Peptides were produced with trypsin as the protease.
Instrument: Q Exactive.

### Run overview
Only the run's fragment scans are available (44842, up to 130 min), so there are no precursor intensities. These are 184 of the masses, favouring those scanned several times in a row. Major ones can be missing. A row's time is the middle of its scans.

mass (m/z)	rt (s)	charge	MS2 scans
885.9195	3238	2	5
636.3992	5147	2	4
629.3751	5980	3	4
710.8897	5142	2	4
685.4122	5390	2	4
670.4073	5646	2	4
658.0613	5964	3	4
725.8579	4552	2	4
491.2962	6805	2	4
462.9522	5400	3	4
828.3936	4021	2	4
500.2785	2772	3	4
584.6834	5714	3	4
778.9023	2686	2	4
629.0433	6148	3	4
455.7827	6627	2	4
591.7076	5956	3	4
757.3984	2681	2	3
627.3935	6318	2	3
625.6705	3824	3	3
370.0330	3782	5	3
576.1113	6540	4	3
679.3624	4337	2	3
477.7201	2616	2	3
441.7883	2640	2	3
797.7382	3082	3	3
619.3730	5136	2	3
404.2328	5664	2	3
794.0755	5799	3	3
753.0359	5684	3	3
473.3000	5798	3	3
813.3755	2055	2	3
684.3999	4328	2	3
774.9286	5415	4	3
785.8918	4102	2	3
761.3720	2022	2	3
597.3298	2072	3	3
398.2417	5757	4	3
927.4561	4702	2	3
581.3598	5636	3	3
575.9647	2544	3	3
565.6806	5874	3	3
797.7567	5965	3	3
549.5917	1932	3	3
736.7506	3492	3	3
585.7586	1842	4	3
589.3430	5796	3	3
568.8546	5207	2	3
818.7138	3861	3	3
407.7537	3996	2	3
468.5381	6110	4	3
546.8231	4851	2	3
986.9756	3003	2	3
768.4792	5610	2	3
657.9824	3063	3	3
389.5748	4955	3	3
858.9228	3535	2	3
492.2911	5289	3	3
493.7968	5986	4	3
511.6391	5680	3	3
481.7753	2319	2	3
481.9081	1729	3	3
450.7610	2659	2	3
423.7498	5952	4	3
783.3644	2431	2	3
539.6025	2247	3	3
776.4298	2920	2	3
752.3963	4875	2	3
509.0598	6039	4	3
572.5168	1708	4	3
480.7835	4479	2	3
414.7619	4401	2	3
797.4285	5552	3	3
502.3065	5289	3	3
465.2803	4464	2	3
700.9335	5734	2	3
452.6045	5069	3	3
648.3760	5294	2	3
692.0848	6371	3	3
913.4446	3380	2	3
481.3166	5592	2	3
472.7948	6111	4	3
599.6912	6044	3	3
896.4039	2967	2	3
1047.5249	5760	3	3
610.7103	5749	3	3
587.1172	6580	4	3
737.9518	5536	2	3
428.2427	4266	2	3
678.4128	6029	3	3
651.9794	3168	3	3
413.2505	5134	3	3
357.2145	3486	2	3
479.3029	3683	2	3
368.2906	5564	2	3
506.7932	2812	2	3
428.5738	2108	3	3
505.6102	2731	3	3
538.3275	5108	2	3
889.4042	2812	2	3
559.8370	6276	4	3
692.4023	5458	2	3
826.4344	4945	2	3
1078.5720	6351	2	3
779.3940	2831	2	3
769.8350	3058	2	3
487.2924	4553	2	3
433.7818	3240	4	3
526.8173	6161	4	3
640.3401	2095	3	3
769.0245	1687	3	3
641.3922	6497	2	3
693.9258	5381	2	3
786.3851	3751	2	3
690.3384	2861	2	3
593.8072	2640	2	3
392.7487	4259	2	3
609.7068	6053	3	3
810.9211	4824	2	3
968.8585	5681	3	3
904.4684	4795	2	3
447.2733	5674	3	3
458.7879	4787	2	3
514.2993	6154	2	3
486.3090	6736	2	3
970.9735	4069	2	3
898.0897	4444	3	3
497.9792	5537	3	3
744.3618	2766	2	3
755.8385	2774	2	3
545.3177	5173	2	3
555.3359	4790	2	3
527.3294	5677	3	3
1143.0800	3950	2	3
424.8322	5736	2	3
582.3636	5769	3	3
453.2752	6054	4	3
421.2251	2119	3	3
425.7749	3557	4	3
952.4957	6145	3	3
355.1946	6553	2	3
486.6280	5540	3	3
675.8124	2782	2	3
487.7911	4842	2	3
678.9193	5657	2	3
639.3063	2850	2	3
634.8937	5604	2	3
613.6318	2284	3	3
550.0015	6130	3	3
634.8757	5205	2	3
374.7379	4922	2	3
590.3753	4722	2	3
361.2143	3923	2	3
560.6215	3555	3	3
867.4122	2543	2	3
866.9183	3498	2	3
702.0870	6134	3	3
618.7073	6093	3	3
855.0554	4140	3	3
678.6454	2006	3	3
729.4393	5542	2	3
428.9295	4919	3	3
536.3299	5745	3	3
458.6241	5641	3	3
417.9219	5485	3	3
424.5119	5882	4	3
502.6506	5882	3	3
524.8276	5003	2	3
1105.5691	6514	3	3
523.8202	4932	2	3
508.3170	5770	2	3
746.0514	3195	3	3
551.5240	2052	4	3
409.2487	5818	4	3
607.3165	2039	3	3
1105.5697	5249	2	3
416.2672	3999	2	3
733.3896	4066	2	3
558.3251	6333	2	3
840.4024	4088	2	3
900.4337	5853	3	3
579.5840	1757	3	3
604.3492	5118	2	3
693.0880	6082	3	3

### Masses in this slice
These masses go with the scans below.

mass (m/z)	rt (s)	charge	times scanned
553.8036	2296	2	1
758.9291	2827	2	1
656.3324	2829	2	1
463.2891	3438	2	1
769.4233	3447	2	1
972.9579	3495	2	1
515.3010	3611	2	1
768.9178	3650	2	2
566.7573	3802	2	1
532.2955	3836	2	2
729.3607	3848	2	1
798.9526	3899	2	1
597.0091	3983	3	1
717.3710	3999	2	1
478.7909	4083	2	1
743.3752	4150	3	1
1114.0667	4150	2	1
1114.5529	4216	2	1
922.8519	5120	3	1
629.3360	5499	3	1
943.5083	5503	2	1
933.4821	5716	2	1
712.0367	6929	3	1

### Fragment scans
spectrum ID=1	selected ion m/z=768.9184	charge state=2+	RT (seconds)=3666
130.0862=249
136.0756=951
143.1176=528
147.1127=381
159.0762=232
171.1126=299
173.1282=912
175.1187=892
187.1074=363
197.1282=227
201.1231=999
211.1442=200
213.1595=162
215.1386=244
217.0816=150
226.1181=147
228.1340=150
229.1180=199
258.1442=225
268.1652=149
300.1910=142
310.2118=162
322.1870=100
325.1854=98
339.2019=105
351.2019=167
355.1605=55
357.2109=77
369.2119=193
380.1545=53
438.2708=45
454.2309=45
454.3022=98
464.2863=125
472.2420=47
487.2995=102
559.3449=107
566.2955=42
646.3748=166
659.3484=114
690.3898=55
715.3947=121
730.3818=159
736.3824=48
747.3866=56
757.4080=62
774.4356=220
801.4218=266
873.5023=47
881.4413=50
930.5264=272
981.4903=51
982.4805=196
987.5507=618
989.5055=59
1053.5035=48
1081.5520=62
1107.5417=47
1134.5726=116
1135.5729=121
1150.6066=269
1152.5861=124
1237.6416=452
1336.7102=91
Sequence: SIVSYGGVQSGLLEK
Match confidence: secure
Other possibilities: none
Ion assignments:
| m/z | ion |
|---|---|
| 147.1127 | y1+ |
| 559.3449 | y5+ |
| 646.3748 | y6+ |
| 774.4356 | y7+ |
| 873.5023 | y8+ |
| 930.5264 | y9+ |
| 987.5507 | y10+ |
| 1150.6066 | y11+ |
| 1237.6416 | y12+ |
| 1336.7102 | y13+ |
| 201.1231 | b2+ |
| 300.1910 | b3+ |
| 130.0862 | y1-NH3+ |
| 258.1442 | y2-H2O+ |
| 757.4080 | y7-NH3+ |
| 369.2119 | b4-H2O+ |
| 173.1282 | a2+ |
| 143.1176 | internal GL-CO |
| 171.1126 | internal GL |
| 187.1074 | internal VS |
| 213.1595 | internal IV |
| 228.1340 | internal VQ |
| 136.0756 | Imm-Y |

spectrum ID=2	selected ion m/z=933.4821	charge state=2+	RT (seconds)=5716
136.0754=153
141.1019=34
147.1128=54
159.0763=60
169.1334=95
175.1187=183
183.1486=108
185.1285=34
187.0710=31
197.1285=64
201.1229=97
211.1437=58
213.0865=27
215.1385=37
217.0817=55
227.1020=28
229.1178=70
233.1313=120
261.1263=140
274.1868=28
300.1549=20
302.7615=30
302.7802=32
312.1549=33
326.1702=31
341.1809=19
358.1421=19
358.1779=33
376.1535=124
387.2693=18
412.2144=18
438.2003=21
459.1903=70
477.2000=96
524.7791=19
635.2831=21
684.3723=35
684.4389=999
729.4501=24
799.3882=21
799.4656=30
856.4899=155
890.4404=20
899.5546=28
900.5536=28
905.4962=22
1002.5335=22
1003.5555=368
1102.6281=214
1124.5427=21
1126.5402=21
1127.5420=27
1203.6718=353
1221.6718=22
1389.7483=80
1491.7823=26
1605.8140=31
Sequence: M[+15.9949]LDTWTVFGDPSLLVR
Match confidence: secure
Other possibilities: none
Ion assignments:
| m/z | ion |
|---|---|
| 175.1187 | y1+ |
| 274.1868 | y2+ |
| 387.2693 | y3+ |
| 684.4389 | y6+ |
| 799.4656 | y7+ |
| 856.4899 | y8+ |
| 1003.5555 | y9+ |
| 1102.6281 | y10+ |
| 1203.6718 | y11+ |
| 1389.7483 | y12+ |
| 1605.8140 | y14+ |
| 261.1263 | b2+ |
| 376.1535 | b3+ |
| 477.2000 | b4+ |
| 197.1285 | b2-CH4SO+ |
| 312.1549 | b3-CH4SO+ |
| 358.1421 | b3-H2O+ |
| 459.1903 | b4-H2O+ |
| 233.1313 | a2+ |
| 201.1229 | internal TV |
| 213.0865 | internal DP |
| 217.0817 | internal DT |
| 229.1178 | internal LD |

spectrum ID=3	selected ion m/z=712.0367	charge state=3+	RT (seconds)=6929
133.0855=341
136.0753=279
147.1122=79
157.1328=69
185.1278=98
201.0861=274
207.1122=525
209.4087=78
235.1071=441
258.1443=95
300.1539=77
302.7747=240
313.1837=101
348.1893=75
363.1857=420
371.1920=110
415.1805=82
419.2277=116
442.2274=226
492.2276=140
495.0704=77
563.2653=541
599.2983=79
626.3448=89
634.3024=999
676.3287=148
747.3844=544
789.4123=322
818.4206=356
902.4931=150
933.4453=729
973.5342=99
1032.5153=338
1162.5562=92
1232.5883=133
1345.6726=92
Sequence: AYIAQELLAEVDALAAESEK
Match confidence: secure
Other possibilities: none
Ion assignments:
| m/z | ion |
|---|---|
| 147.1122 | y1+ |
| 363.1857 | y3+ |
| 492.2276 | y4+ |
| 563.2653 | y5+ |
| 634.3024 | y6+ |
| 747.3844 | y7+ |
| 818.4206 | y8+ |
| 933.4453 | y9+ |
| 1032.5153 | y10+ |
| 1232.5883 | y12+ |
| 1345.6726 | y13+ |
| 235.1071 | b2+ |
| 348.1893 | b3+ |
| 419.2277 | b4+ |
| 676.3287 | b6+ |
| 789.4123 | b7+ |
| 902.4931 | b8+ |
| 973.5342 | b9+ |
| 258.1443 | y2-H2O+ |
| 207.1122 | a2+ |
| 157.1328 | internal IA-CO |
| 185.1278 | internal IA |
| 201.0861 | internal AE |
| 300.1539 | internal AEV |
| 313.1837 | internal IAQ |
| 371.1920 | internal QEL |
| 415.1805 | internal AEVD |
| 442.2274 | internal IAQE |
| 136.0753 | Imm-Y |

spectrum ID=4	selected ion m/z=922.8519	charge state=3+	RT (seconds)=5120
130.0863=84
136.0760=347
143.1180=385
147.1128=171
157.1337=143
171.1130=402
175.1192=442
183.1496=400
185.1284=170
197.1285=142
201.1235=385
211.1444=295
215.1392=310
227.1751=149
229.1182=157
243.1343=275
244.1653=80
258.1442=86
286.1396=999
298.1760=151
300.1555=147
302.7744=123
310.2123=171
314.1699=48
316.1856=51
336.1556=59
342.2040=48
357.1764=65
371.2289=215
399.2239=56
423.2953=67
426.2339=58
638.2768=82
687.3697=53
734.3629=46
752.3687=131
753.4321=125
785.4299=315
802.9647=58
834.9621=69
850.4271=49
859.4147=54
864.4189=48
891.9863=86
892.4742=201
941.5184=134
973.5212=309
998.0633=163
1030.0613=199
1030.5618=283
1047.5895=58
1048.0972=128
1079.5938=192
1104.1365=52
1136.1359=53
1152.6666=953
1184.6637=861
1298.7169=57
Sequence: AVDIPIVLYNVPGRTGINM[+15.9949]LPATVAR
Match confidence: probable
Other possibilities: none
Ion assignments:
| m/z | ion |
|---|---|
| 175.1192 | y1+ |
| 785.4299 | y15++ |
| 834.9621 | y16++ |
| 891.9863 | y17++ |
| 973.5212 | y18++ |
| 1030.0613 | y19++ |
| 1079.5938 | y20++ |
| 1136.1359 | y21++ |
| 1184.6637 | y22++ |
| 1298.7169 | y24++ |
| 171.1130 | b2+ |
| 286.1396 | b3+ |
| 399.2239 | b4+ |
| 753.4321 | y15-CH4SO++ |
| 802.9647 | y16-CH4SO++ |
| 941.5184 | y18-CH4SO++ |
| 998.0633 | y19-CH4SO++ |
| 1047.5895 | y20-CH4SO++ |
| 1104.1365 | y21-CH4SO++ |
| 1152.6666 | y22-CH4SO++ |
| 143.1180 | a2+ |
| 258.1442 | a3+ |
| 371.2289 | a4+ |
| 183.1496 | internal IP-CO |
| 197.1285 | internal VP |
| 201.1235 | internal TV |
| 211.1444 | internal IP |
| 229.1182 | internal DI |
| 310.2123 | internal PIV |
| 423.2953 | internal IPIV |
| 136.0760 | Imm-Y |
| 1030.5618 | y19++ M+1 |
| 1048.0972 | y20-CH4SO++ M+1 |

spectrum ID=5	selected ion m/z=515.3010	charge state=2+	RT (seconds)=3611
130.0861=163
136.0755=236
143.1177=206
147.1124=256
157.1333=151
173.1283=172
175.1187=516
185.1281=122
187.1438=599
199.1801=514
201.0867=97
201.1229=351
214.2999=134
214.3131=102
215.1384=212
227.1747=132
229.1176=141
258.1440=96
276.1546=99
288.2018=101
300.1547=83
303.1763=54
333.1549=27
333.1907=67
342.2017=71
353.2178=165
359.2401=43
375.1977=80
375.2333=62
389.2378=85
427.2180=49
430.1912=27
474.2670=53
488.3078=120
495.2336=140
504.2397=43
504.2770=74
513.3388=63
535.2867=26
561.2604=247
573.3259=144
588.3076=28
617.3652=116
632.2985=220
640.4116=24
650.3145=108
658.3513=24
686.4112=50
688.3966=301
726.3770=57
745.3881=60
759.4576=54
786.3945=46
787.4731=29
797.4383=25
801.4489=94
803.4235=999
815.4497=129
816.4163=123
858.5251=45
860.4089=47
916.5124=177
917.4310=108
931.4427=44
Sequence: IIN[+0.9840]ALESIR
Match confidence: secure
Other possibilities: none
Ion assignments:
| m/z | ion |
|---|---|
| 175.1187 | y1+ |
| 288.2018 | y2+ |
| 375.2333 | y3+ |
| 504.2770 | y4+ |
| 617.3652 | y5+ |
| 688.3966 | y6+ |
| 803.4235 | y7+ |
| 916.5124 | y8+ |
| 227.1747 | b2+ |
| 342.2017 | b3+ |
| 786.3945 | y7-NH3+ |
| 199.1801 | a2+ |
| 300.1547 | internal IN[+0.9840]A |

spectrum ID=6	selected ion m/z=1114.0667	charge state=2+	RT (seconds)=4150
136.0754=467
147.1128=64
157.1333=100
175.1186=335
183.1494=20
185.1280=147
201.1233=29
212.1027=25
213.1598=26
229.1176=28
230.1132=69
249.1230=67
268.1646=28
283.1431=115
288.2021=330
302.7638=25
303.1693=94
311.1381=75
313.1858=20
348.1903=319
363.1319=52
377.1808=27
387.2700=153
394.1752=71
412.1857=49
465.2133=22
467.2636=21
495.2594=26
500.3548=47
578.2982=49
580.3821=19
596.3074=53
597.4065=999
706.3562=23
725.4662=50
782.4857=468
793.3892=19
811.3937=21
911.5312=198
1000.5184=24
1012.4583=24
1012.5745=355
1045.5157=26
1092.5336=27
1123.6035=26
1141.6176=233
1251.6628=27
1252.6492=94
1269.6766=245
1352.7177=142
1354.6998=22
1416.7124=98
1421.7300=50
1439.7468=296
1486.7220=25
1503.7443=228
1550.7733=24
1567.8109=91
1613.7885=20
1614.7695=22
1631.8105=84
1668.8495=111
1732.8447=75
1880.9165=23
Sequence: ALYFTQSM[+15.9949]QETEGQPLVLR
Match confidence: probable
Other possibilities: none
Ion assignments:
| m/z | ion |
|---|---|
| 175.1186 | y1+ |
| 288.2021 | y2+ |
| 387.2700 | y3+ |
| 500.3548 | y4+ |
| 597.4065 | y5+ |
| 725.4662 | y6+ |
| 782.4857 | y7+ |
| 911.5312 | y8+ |
| 1012.5745 | y9+ |
| 1141.6176 | y10+ |
| 1269.6766 | y11+ |
| 1416.7124 | y12+ |
| 1503.7443 | y13+ |
| 1631.8105 | y14+ |
| 1732.8447 | y15+ |
| 185.1280 | b2+ |
| 348.1903 | b3+ |
| 495.2594 | b4+ |
| 596.3074 | b5+ |
| 811.3937 | b7+ |
| 580.3821 | y5-NH3+ |
| 1123.6035 | y10-H2O+ |
| 1251.6628 | y11-H2O+ |
| 1252.6492 | y11-NH3+ |
| 1352.7177 | y12-CH4SO+ |
| 1439.7468 | y13-CH4SO+ |
| 1486.7220 | y13-NH3+ |
| 1567.8109 | y14-CH4SO+ |
| 1613.7885 | y14-H2O+ |
| 1614.7695 | y14-NH3+ |
| 1668.8495 | y15-CH4SO+ |
| 578.2982 | b5-H2O+ |
| 706.3562 | b6-H2O+ |
| 793.3892 | b7-H2O+ |
| 157.1333 | a2+ |
| 467.2636 | a4+ |
| 212.1027 | internal TQ-H2O |
| 213.1598 | internal LV |
| 230.1132 | internal TQ |
| 249.1230 | internal FT |
| 283.1431 | internal YF-CO |
| 311.1381 | internal YF |
| 363.1319 | internal QSM[+15.9949] |
| 377.1808 | internal FTQ |
| 394.1752 | internal YFT-H2O |
| 412.1857 | internal YFT |
| 136.0754 | Imm-Y |

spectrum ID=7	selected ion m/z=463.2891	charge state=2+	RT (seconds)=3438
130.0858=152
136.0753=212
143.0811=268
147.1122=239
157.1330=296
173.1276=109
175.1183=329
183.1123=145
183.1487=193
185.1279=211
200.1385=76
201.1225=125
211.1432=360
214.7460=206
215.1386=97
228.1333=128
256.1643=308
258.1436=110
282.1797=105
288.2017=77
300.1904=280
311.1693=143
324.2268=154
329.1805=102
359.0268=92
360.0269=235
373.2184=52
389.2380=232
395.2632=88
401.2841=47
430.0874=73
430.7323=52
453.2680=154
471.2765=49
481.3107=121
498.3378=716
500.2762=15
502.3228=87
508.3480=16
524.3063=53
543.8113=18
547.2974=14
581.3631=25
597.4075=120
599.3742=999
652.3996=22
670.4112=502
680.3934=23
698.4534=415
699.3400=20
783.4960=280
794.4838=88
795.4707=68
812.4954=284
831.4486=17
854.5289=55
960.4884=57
Sequence: AALAPLLEK
Match confidence: secure
Other possibilities: none
Ion assignments:
| m/z | ion |
|---|---|
| 147.1122 | y1+ |
| 389.2380 | y3+ |
| 502.3228 | y4+ |
| 599.3742 | y5+ |
| 300.1904 | y5++ |
| 670.4112 | y6+ |
| 783.4960 | y7+ |
| 854.5289 | y8+ |
| 143.0811 | b2+ |
| 256.1643 | b3+ |
| 130.0858 | y1-NH3+ |
| 258.1436 | y2-H2O+ |
| 581.3631 | y5-H2O+ |
| 652.3996 | y6-H2O+ |
| 282.1797 | internal LAP |
| 324.2268 | internal PLL |
| 395.2632 | internal LAPL |
| 453.2680 | internal PLLE |

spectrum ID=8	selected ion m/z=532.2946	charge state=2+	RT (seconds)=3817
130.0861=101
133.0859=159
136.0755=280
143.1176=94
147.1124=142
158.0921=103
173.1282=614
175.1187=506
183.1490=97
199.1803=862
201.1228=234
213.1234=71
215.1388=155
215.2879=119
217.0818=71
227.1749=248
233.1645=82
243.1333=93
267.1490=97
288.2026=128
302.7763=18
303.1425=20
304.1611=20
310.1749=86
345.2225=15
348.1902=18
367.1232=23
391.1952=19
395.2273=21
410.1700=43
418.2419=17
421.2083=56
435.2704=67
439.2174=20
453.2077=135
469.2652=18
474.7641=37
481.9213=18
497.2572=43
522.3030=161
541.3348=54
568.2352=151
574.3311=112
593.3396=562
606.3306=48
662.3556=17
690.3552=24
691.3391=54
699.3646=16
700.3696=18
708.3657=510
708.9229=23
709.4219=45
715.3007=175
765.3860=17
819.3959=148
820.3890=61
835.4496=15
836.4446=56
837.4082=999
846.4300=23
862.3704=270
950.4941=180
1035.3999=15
Sequence: LLEN[+0.9840]ASFLR
Match confidence: secure
Other possibilities: none
Ion assignments:
| m/z | ion |
|---|---|
| 175.1187 | y1+ |
| 288.2026 | y2+ |
| 435.2704 | y3+ |
| 522.3030 | y4+ |
| 593.3396 | y5+ |
| 708.3657 | y6+ |
| 837.4082 | y7+ |
| 950.4941 | y8+ |
| 227.1749 | b2+ |
| 158.0921 | y1-NH3+ |
| 418.2419 | y3-NH3+ |
| 690.3552 | y6-H2O+ |
| 691.3391 | y6-NH3+ |
| 819.3959 | y7-H2O+ |
| 820.3890 | y7-NH3+ |
| 199.1803 | a2+ |
| 215.1388 | internal LE-CO |
| 243.1333 | internal LE |
| 348.1902 | internal SFL |

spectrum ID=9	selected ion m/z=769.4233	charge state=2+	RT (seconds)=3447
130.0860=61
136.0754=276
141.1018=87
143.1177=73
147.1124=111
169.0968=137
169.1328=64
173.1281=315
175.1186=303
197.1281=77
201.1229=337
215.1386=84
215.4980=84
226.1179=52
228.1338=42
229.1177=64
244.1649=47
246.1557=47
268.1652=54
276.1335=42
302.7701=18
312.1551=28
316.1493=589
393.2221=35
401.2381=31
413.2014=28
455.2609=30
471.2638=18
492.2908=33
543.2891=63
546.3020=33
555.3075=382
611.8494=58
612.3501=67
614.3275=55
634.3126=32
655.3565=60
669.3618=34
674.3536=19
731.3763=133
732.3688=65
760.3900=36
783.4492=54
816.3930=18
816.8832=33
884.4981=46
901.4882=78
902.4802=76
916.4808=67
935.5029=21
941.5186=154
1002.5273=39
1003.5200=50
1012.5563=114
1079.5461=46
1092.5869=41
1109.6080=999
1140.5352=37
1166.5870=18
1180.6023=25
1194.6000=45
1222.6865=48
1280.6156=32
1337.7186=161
Sequence: TVDLPAGTKYVAFR
Match confidence: secure
Other possibilities: none
Ion assignments:
| m/z | ion |
|---|---|
| 175.1186 | y1+ |
| 393.2221 | y3+ |
| 492.2908 | y4+ |
| 655.3565 | y5+ |
| 783.4492 | y6+ |
| 884.4981 | y7+ |
| 941.5186 | y8+ |
| 471.2638 | y8++ |
| 1012.5563 | y9+ |
| 1109.6080 | y10+ |
| 555.3075 | y10++ |
| 1222.6865 | y11+ |
| 611.8494 | y11++ |
| 1337.7186 | y12+ |
| 669.3618 | y12++ |
| 201.1229 | b2+ |
| 316.1493 | b3+ |
| 1092.5869 | y10-NH3+ |
| 546.3020 | y10-H2O++ |
| 173.1281 | a2+ |
| 141.1018 | internal PA-CO |
| 169.0968 | internal PA |
| 226.1179 | internal PAG |
| 229.1177 | internal DL |
| 455.2609 | internal PAGTK |
| 136.0754 | Imm-Y |
| 612.3501 | y11++ M+1 |

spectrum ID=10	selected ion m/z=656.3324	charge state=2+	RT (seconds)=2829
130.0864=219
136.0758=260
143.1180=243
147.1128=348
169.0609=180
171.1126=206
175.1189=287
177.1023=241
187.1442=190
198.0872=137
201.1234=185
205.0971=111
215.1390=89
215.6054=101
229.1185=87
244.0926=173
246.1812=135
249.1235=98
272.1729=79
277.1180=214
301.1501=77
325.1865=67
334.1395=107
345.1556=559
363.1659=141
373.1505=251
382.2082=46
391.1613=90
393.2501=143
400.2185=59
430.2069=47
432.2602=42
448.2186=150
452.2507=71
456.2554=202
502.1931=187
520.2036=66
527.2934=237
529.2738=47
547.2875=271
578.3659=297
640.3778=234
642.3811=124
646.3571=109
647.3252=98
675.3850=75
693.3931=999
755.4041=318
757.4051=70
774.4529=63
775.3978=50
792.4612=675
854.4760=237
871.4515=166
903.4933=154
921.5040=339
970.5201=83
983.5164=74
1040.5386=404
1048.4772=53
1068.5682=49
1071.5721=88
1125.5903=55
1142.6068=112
Sequence: EGGFEVN[+0.9840]GKFVK
Match confidence: secure
Other possibilities: none
Ion assignments:
| m/z | ion |
|---|---|
| 147.1128 | y1+ |
| 246.1812 | y2+ |
| 393.2501 | y3+ |
| 578.3659 | y5+ |
| 693.3931 | y6+ |
| 792.4612 | y7+ |
| 921.5040 | y8+ |
| 1068.5682 | y9+ |
| 1125.5903 | y10+ |
| 244.0926 | b3+ |
| 391.1613 | b4+ |
| 520.2036 | b5+ |
| 130.0864 | y1-NH3+ |
| 903.4933 | y8-H2O+ |
| 452.2507 | y8-H2O++ |
| 169.0609 | b2-H2O+ |
| 373.1505 | b4-H2O+ |
| 502.1931 | b5-H2O+ |
| 1048.4772 | b10-H2O+ |
| 363.1659 | a4+ |
| 647.3252 | precursor-H2O++ |
| 177.1023 | internal GF-CO |
| 201.1234 | internal EV-CO |
| 205.0971 | internal GF |
| 229.1185 | internal EV |
| 249.1235 | internal FE-CO |
| 277.1180 | internal FE |
| 301.1501 | internal N[+0.9840]GK |
| 334.1395 | internal GFE |
| 400.2185 | internal VN[+0.9840]GK |
| 432.2602 | internal GKFV |
| 448.2186 | internal N[+0.9840]GKF |

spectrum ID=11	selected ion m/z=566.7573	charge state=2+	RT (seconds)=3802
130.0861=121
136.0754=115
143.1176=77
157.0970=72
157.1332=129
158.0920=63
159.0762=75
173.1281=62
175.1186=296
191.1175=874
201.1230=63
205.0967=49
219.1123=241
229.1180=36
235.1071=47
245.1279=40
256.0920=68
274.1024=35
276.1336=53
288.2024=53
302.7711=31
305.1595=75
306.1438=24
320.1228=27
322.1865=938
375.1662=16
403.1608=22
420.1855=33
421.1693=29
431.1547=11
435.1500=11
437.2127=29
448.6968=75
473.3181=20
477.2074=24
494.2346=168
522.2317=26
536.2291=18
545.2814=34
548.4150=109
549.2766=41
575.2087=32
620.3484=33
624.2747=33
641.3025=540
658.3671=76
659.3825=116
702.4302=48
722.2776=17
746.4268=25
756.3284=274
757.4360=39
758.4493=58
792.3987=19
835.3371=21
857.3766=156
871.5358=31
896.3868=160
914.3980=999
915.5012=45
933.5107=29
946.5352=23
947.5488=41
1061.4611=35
Sequence: AFGTDFGDFR
Match confidence: secure
Other possibilities: none
Ion assignments:
| m/z | ion |
|---|---|
| 175.1186 | y1+ |
| 322.1865 | y2+ |
| 437.2127 | y3+ |
| 494.2346 | y4+ |
| 641.3025 | y5+ |
| 756.3284 | y6+ |
| 857.3766 | y7+ |
| 914.3980 | y8+ |
| 1061.4611 | y9+ |
| 219.1123 | b2+ |
| 276.1336 | b3+ |
| 158.0920 | y1-NH3+ |
| 305.1595 | y2-NH3+ |
| 420.1855 | y3-NH3+ |
| 477.2074 | y4-NH3+ |
| 624.2747 | y5-NH3+ |
| 896.3868 | y8-H2O+ |
| 448.6968 | y8-H2O++ |
| 522.2317 | y9-H2O++ |
| 191.1175 | a2+ |
| 159.0762 | internal GT |
| 205.0967 | internal FG |
| 256.0920 | internal GTD-H2O |
| 274.1024 | internal GTD |
| 306.1438 | internal FGT |
| 320.1228 | internal DFG |
| 421.1693 | internal FGTD |
| 435.1500 | internal DFGD |

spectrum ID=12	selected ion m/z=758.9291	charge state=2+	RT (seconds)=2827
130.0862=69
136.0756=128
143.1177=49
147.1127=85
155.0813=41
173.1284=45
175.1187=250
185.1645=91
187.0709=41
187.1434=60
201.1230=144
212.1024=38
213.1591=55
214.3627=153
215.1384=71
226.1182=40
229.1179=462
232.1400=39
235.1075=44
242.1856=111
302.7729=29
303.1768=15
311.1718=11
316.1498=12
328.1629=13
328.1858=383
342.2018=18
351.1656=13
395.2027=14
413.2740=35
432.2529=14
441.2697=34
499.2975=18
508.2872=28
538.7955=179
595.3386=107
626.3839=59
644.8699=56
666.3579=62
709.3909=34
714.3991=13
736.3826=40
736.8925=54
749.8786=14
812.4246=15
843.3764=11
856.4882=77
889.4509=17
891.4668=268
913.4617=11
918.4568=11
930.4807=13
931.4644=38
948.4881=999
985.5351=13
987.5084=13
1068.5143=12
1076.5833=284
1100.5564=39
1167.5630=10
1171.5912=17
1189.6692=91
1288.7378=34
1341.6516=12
Sequence: VEVLKGPQGTLYGR
Match confidence: secure
Other possibilities: none
Ion assignments:
| m/z | ion |
|---|---|
| 175.1187 | y1+ |
| 232.1400 | y2+ |
| 395.2027 | y3+ |
| 508.2872 | y4+ |
| 666.3579 | y6+ |
| 891.4668 | y8+ |
| 948.4881 | y9+ |
| 1076.5833 | y10+ |
| 538.7955 | y10++ |
| 1189.6692 | y11+ |
| 595.3386 | y11++ |
| 1288.7378 | y12+ |
| 644.8699 | y12++ |
| 709.3909 | y13++ |
| 229.1179 | b2+ |
| 328.1858 | b3+ |
| 441.2697 | b4+ |
| 626.3839 | b6+ |
| 930.4807 | y9-H2O+ |
| 931.4644 | y9-NH3+ |
| 201.1230 | a2+ |
| 413.2740 | a4+ |
| 155.0813 | internal GP |
| 185.1645 | internal VL-CO |
| 187.1434 | internal TL-CO |
| 213.1591 | internal VL |
| 215.1384 | internal TL |
| 226.1182 | internal PQ |
| 242.1856 | internal LK |
| 342.2018 | internal EVL |
| 136.0756 | Imm-Y |

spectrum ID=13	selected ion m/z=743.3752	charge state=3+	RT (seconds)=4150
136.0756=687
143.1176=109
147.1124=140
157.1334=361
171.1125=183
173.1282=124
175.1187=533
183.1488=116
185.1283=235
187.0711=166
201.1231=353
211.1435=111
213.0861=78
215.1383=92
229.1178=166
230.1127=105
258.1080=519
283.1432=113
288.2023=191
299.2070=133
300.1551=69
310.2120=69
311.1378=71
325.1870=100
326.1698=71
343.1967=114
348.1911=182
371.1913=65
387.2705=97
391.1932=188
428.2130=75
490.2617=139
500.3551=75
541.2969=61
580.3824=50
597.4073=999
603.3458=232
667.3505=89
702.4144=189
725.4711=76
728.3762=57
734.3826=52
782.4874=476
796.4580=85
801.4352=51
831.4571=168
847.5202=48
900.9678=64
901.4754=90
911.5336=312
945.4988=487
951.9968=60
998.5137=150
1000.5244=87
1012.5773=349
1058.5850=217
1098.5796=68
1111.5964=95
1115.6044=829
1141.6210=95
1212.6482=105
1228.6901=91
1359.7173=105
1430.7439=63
Sequence: ALYFTQSM[+15.9949]QETEGQPLVLR selected as M+1
Match confidence: secure
Other possibilities: none
Ion assignments:
| m/z | ion |
|---|---|
| 175.1187 | y1+ |
| 288.2023 | y2+ |
| 387.2705 | y3+ |
| 500.3551 | y4+ |
| 597.4073 | y5+ |
| 299.2070 | y5++ |
| 725.4711 | y6+ |
| 782.4874 | y7+ |
| 911.5336 | y8+ |
| 1012.5773 | y9+ |
| 1141.6210 | y10+ |
| 185.1283 | b2+ |
| 348.1911 | b3+ |
| 580.3824 | y5-NH3+ |
| 157.1334 | a2+ |
| 183.1488 | internal PL-CO |
| 187.0711 | internal EG |
| 211.1435 | internal PL |
| 230.1127 | internal TQ |
| 258.1080 | internal QE |
| 283.1432 | internal YF-CO |
| 310.2120 | internal PLV |
| 311.1378 | internal YF |
| 136.0756 | Imm-Y |

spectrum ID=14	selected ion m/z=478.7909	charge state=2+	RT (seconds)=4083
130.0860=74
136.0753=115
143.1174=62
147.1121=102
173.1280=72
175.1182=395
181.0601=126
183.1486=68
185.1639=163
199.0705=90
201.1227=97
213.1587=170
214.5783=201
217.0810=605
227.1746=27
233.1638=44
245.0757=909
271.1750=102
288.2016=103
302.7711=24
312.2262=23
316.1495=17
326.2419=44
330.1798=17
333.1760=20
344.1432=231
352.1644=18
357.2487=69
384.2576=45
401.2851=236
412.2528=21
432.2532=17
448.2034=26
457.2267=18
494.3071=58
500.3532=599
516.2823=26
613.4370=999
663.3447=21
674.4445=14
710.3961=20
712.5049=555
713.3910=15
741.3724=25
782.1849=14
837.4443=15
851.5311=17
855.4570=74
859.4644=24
Sequence: DEVLVILR
Match confidence: secure
Other possibilities: none
Ion assignments:
| m/z | ion |
|---|---|
| 175.1182 | y1+ |
| 288.2016 | y2+ |
| 401.2851 | y3+ |
| 500.3532 | y4+ |
| 613.4370 | y5+ |
| 712.5049 | y6+ |
| 245.0757 | b2+ |
| 344.1432 | b3+ |
| 457.2267 | b4+ |
| 271.1750 | y2-NH3+ |
| 384.2576 | y3-NH3+ |
| 217.0810 | a2+ |
| 316.1495 | a3+ |
| 185.1639 | internal VL-CO |
| 213.1587 | internal VL |
| 227.1746 | internal IL |
| 312.2262 | internal VLV |
| 326.2419 | internal LVI |

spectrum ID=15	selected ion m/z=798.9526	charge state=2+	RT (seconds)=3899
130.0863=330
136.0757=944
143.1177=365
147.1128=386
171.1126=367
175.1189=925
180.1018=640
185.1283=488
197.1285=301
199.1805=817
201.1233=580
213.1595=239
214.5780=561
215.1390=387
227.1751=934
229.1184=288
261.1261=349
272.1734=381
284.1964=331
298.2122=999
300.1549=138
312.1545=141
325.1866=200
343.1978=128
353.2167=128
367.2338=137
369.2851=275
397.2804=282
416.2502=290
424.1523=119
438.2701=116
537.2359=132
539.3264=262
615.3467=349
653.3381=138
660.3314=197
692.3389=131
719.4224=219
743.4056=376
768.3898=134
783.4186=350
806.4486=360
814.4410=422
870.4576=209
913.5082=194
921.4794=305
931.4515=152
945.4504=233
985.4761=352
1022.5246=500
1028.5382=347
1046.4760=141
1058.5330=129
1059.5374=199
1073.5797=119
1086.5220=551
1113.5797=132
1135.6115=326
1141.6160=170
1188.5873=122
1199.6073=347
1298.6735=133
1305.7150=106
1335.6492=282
Sequence: LALSALDVAGAPAQTAK
Match confidence: secure
Other possibilities: none
Ion assignments:
| m/z | ion |
|---|---|
| 147.1128 | y1+ |
| 615.3467 | y6+ |
| 743.4056 | y8+ |
| 814.4410 | y9+ |
| 913.5082 | y10+ |
| 1028.5382 | y11+ |
| 1141.6160 | y12+ |
| 185.1283 | b2+ |
| 298.2122 | b3+ |
| 130.0863 | y1-NH3+ |
| 201.1233 | y2-NH3+ |
| 367.2338 | b4-H2O+ |
| 438.2701 | b5-H2O+ |
| 300.1549 | internal ALD |
| 343.1978 | internal ALSA |

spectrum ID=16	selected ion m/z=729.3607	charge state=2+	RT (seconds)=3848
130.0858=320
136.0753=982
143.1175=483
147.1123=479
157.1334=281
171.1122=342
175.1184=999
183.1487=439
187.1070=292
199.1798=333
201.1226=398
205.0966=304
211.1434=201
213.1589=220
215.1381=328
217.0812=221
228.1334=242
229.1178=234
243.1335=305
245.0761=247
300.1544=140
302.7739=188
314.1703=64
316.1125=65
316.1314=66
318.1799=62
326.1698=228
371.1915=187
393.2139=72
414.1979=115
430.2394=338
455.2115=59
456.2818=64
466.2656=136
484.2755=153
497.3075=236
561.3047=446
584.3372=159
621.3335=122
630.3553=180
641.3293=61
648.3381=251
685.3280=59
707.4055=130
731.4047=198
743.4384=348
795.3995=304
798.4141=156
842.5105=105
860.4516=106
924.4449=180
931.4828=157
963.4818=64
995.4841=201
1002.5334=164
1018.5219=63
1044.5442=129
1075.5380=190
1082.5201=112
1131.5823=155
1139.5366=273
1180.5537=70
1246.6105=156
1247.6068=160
Sequence: FGLGSAEFSPAM[+15.9949]VK selected as M+1
Match confidence: secure
Other possibilities: none
Ion assignments:
| m/z | ion |
|---|---|
| 147.1123 | y1+ |
| 393.2139 | y3+ |
| 561.3047 | y5+ |
| 648.3381 | y6+ |
| 795.3995 | y7+ |
| 924.4449 | y8+ |
| 995.4841 | y9+ |
| 1082.5201 | y10+ |
| 1139.5366 | y11+ |
| 205.0966 | b2+ |
| 318.1799 | b3+ |
| 130.0858 | y1-NH3+ |
| 497.3075 | y5-CH4SO+ |
| 584.3372 | y6-CH4SO+ |
| 731.4047 | y7-CH4SO+ |
| 860.4516 | y8-CH4SO+ |
| 931.4828 | y9-CH4SO+ |
| 1018.5219 | y10-CH4SO+ |
| 1075.5380 | y11-CH4SO+ |
| 1246.6105 | b13-CH4SO+ |
| 228.1334 | internal GLG |
| 316.1314 | internal PAM[+15.9949] |
| 1247.6068 | b13-CH4SO+ M+1 |

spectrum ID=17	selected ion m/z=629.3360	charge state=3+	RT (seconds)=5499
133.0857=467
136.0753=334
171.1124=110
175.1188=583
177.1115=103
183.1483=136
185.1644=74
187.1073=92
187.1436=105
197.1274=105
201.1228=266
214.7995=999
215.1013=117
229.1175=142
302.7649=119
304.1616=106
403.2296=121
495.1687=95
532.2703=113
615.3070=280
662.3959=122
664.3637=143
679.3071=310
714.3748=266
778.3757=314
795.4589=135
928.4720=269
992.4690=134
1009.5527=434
Sequence: VPTPTVSLVDVVM[+15.9949]EVER
Match confidence: secure
Other possibilities: none
Ion assignments:
| m/z | ion |
|---|---|
| 175.1188 | y1+ |
| 304.1616 | y2+ |
| 403.2296 | y3+ |
| 532.2703 | y4+ |
| 679.3071 | y5+ |
| 778.3757 | y6+ |
| 992.4690 | y8+ |
| 197.1274 | b2+ |
| 795.4589 | b8+ |
| 1009.5527 | b10+ |
| 615.3070 | y5-CH4SO+ |
| 714.3748 | y6-CH4SO+ |
| 928.4720 | y8-CH4SO+ |
| 664.3637 | b7-H2O+ |

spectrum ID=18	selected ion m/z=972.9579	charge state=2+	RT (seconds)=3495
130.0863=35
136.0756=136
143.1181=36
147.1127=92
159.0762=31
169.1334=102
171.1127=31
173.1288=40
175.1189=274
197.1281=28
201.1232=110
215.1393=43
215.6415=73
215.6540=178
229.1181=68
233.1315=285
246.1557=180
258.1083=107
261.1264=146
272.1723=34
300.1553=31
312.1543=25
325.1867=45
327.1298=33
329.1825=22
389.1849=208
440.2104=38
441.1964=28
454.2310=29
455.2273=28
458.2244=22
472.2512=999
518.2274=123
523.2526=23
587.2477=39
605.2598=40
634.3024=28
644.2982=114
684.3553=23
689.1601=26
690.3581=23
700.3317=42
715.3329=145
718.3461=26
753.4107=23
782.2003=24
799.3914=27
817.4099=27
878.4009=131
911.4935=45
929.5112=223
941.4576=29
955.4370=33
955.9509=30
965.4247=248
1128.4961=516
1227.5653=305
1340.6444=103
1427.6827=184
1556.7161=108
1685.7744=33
Sequence: M[+15.9949]IQESLVYSYAGDPEAR
Match confidence: secure
Other possibilities: none
Ion assignments:
| m/z | ion |
|---|---|
| 175.1189 | y1+ |
| 246.1557 | y2+ |
| 472.2512 | y4+ |
| 644.2982 | y6+ |
| 715.3329 | y7+ |
| 878.4009 | y8+ |
| 965.4247 | y9+ |
| 1128.4961 | y10+ |
| 1227.5653 | y11+ |
| 1340.6444 | y12+ |
| 1427.6827 | y13+ |
| 1556.7161 | y14+ |
| 261.1264 | b2+ |
| 389.1849 | b3+ |
| 518.2274 | b4+ |
| 605.2598 | b5+ |
| 718.3461 | b6+ |
| 817.4099 | b7+ |
| 455.2273 | y4-NH3+ |
| 197.1281 | b2-CH4SO+ |
| 325.1867 | b3-CH4SO+ |
| 454.2310 | b4-CH4SO+ |
| 587.2477 | b5-H2O+ |
| 700.3317 | b6-H2O+ |
| 753.4107 | b7-CH4SO+ |
| 233.1315 | a2+ |
| 173.1288 | internal SL-CO |
| 201.1232 | internal SL |
| 258.1083 | internal QE |
| 458.2244 | internal IQES |
| 136.0756 | Imm-Y |

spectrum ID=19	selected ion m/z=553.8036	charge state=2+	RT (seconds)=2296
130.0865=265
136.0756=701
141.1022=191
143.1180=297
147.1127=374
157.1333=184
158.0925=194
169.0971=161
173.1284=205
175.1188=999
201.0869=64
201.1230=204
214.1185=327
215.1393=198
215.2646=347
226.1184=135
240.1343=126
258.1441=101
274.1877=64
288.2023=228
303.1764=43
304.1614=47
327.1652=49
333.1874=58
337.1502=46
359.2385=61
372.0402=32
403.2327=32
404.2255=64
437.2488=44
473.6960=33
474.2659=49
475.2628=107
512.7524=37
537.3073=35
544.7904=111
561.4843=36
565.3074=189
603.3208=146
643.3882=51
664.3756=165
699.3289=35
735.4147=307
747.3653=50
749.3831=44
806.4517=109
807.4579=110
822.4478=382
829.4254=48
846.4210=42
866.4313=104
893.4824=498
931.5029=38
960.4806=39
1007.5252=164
Sequence: VNASAVQYVR
Match confidence: secure
Other possibilities: none
Ion assignments:
| m/z | ion |
|---|---|
| 175.1188 | y1+ |
| 274.1877 | y2+ |
| 437.2488 | y3+ |
| 565.3074 | y4+ |
| 664.3756 | y5+ |
| 735.4147 | y6+ |
| 822.4478 | y7+ |
| 893.4824 | y8+ |
| 1007.5252 | y9+ |
| 214.1185 | b2+ |
| 158.0925 | y1-NH3+ |
| 544.7904 | precursor-H2O++ |
| 240.1343 | internal SAV-H2O |
| 258.1441 | internal SAV |
| 136.0756 | Imm-Y |

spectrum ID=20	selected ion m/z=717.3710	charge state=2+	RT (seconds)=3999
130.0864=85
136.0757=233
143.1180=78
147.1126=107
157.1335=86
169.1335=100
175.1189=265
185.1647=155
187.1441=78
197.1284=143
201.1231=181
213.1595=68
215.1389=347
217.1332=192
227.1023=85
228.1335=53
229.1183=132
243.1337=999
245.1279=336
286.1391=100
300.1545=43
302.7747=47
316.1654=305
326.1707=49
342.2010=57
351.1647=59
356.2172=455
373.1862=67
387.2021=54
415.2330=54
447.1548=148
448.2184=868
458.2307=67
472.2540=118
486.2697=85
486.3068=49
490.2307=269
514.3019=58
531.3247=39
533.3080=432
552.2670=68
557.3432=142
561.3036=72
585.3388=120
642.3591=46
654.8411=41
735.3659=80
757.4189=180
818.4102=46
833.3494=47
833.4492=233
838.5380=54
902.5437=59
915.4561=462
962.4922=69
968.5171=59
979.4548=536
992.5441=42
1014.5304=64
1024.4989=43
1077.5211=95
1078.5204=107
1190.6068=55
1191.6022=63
Sequence: LEIVPM[+15.9949]SDPFAAK
Match confidence: secure
Other possibilities: none
Ion assignments:
| m/z | ion |
|---|---|
| 147.1126 | y1+ |
| 533.3080 | y5+ |
| 735.3659 | y7+ |
| 979.4548 | y9+ |
| 490.2307 | y9++ |
| 1078.5204 | y10+ |
| 1191.6022 | y11+ |
| 243.1337 | b2+ |
| 356.2172 | b3+ |
| 130.0864 | y1-NH3+ |
| 201.1231 | y2-NH3+ |
| 915.4561 | y9-CH4SO+ |
| 458.2307 | y9-CH4SO++ |
| 1014.5304 | y10-CH4SO+ |
| 215.1389 | a2+ |
| 316.1654 | internal PFA |
| 342.2010 | internal EIV |
| 387.2021 | internal PFAA |
| 447.1548 | internal PM[+15.9949]SD |

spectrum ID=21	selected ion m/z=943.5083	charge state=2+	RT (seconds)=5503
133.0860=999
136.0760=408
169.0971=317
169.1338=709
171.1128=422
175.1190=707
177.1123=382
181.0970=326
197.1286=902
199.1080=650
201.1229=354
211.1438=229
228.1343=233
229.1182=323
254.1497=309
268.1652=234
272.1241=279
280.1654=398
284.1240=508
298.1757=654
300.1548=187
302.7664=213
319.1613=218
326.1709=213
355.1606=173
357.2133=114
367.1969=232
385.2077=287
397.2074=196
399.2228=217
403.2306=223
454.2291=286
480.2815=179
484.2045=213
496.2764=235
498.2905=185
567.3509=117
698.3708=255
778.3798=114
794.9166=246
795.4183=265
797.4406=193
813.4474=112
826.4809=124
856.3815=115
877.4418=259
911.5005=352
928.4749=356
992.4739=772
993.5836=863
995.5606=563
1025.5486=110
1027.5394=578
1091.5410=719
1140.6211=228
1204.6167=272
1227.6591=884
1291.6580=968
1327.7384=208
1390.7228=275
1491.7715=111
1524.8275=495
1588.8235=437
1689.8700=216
The same neutral mass as scan 17, at another charge and at about the same time. Recurring here: that scan's b2+, y1+, y3+, y6+ and y8+.
Sequence: VPTPTVSLVDVVM[+15.9949]EVER
Match confidence: probable
Other possibilities: none
Ion assignments:
| m/z | ion |
|---|---|
| 175.1190 | y1+ |
| 403.2306 | y3+ |
| 778.3798 | y6+ |
| 877.4418 | y7+ |
| 992.4739 | y8+ |
| 1091.5410 | y9+ |
| 1204.6167 | y10+ |
| 1291.6580 | y11+ |
| 1390.7228 | y12+ |
| 1491.7715 | y13+ |
| 1588.8235 | y14+ |
| 794.9166 | y14++ |
| 1689.8700 | y15+ |
| 197.1286 | b2+ |
| 298.1757 | b3+ |
| 496.2764 | b5+ |
| 813.4474 | y7-CH4SO+ |
| 928.4749 | y8-CH4SO+ |
| 1027.5394 | y9-CH4SO+ |
| 1140.6211 | y10-CH4SO+ |
| 1227.6591 | y11-CH4SO+ |
| 1524.8275 | y14-CH4SO+ |
| 280.1654 | b3-H2O+ |
| 169.1338 | a2+ |
| 911.5005 | precursor-CH4SO++ |
| 300.1548 | internal TPT |
| 385.2077 | internal PTVS |
| 397.2074 | internal PTPT |
| 399.2228 | internal TPTV |
| 498.2905 | internal PTVSL |
| 795.4183 | y14++ M+1 |

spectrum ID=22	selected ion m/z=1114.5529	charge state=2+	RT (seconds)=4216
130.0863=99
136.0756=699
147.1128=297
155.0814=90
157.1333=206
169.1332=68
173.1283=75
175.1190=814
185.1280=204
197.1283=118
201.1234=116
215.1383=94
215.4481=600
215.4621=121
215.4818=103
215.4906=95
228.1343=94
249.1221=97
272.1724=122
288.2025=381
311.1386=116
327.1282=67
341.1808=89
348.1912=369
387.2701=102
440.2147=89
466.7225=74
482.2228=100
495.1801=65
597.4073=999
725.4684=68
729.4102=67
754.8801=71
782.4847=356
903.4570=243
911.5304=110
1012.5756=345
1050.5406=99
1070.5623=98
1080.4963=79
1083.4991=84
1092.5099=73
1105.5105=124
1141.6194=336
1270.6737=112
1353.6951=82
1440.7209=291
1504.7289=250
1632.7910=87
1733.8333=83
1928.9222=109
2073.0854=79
Relative to scan 6, this peptide measures about 0.97 Da heavier. Recurring here: that scan's y2+, y3+, y5+, y6+, y7+, y8+, y9+ and y10+. Shifted by that mass: that scan's y13+ to 1504.7289, y14+ to 1632.7910, y15+ to 1733.8333.
Sequence: ALYFTQSM[+15.9949]Q[+0.9840]ETEGQPLVLR
Match confidence: secure
Other possibilities: none
Ion assignments:
| m/z | ion |
|---|---|
| 175.1190 | y1+ |
| 288.2025 | y2+ |
| 387.2701 | y3+ |
| 597.4073 | y5+ |
| 725.4684 | y6+ |
| 782.4847 | y7+ |
| 911.5304 | y8+ |
| 1012.5756 | y9+ |
| 1141.6194 | y10+ |
| 1504.7289 | y13+ |
| 1632.7910 | y14+ |
| 1733.8333 | y15+ |
| 185.1280 | b2+ |
| 348.1912 | b3+ |
| 1353.6951 | y12-CH4SO+ |
| 1440.7209 | y13-CH4SO+ |
| 157.1333 | a2+ |
| 249.1221 | internal FT |
| 311.1386 | internal YF |
| 136.0756 | Imm-Y |

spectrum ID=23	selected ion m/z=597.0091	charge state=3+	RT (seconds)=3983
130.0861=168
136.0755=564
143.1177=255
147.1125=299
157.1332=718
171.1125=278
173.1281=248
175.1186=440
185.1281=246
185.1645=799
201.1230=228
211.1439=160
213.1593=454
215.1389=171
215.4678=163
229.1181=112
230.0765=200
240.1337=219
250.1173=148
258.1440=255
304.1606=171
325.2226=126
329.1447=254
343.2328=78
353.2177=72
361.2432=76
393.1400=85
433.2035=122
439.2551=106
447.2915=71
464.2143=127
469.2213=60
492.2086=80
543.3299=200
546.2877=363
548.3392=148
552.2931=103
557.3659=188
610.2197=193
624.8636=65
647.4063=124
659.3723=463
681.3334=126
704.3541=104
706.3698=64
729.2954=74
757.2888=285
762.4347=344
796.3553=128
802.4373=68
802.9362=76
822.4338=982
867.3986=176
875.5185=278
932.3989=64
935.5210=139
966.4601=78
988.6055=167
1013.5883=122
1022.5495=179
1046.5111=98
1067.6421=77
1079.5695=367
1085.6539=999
Sequence: VLVDNYPLIDVTTAKK
Match confidence: secure
Other possibilities: none
Ion assignments:
| m/z | ion |
|---|---|
| 147.1125 | y1+ |
| 447.2915 | y4+ |
| 548.3392 | y5+ |
| 647.4063 | y6+ |
| 762.4347 | y7+ |
| 875.5185 | y8+ |
| 988.6055 | y9+ |
| 1085.6539 | y10+ |
| 543.3299 | y10++ |
| 624.8636 | y11++ |
| 213.1593 | b2+ |
| 704.3541 | b6+ |
| 130.0861 | y1-NH3+ |
| 1067.6421 | y10-H2O+ |
| 185.1645 | a2+ |
| 329.1447 | internal VDN |
| 393.1400 | internal DNY |
| 439.2551 | internal PLID |
| 492.2086 | internal VDNY |
| 136.0755 | Imm-Y |

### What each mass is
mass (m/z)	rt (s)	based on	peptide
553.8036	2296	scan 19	VNASAVQYVR
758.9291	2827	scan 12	VEVLKGPQGTLYGR
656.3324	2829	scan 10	EGGFEVN[+0.9840]GKFVK
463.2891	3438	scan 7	AALAPLLEK
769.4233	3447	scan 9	TVDLPAGTKYVAFR
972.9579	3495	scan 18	M[+15.9949]IQESLVYSYAGDPEAR
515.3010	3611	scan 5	IIN[+0.9840]ALESIR
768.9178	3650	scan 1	SIVSYGGVQSGLLEK
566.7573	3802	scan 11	AFGTDFGDFR
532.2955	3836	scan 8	LLEN[+0.9840]ASFLR
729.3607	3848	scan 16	FGLGSAEFSPAM[+15.9949]VK selected as M+1
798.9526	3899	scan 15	LALSALDVAGAPAQTAK
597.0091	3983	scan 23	VLVDNYPLIDVTTAKK
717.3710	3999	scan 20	LEIVPM[+15.9949]SDPFAAK
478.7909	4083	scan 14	DEVLVILR
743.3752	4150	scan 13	ALYFTQSM[+15.9949]QETEGQPLVLR selected as M+1
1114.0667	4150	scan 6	ALYFTQSM[+15.9949]QETEGQPLVLR
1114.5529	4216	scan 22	ALYFTQSM[+15.9949]Q[+0.9840]ETEGQPLVLR
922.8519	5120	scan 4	AVDIPIVLYNVPGRTGINM[+15.9949]LPATVAR
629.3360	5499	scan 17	VPTPTVSLVDVVM[+15.9949]EVER
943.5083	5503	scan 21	VPTPTVSLVDVVM[+15.9949]EVER
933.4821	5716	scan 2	M[+15.9949]LDTWTVFGDPSLLVR
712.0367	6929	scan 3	AYIAQELLAEVDALAAESEK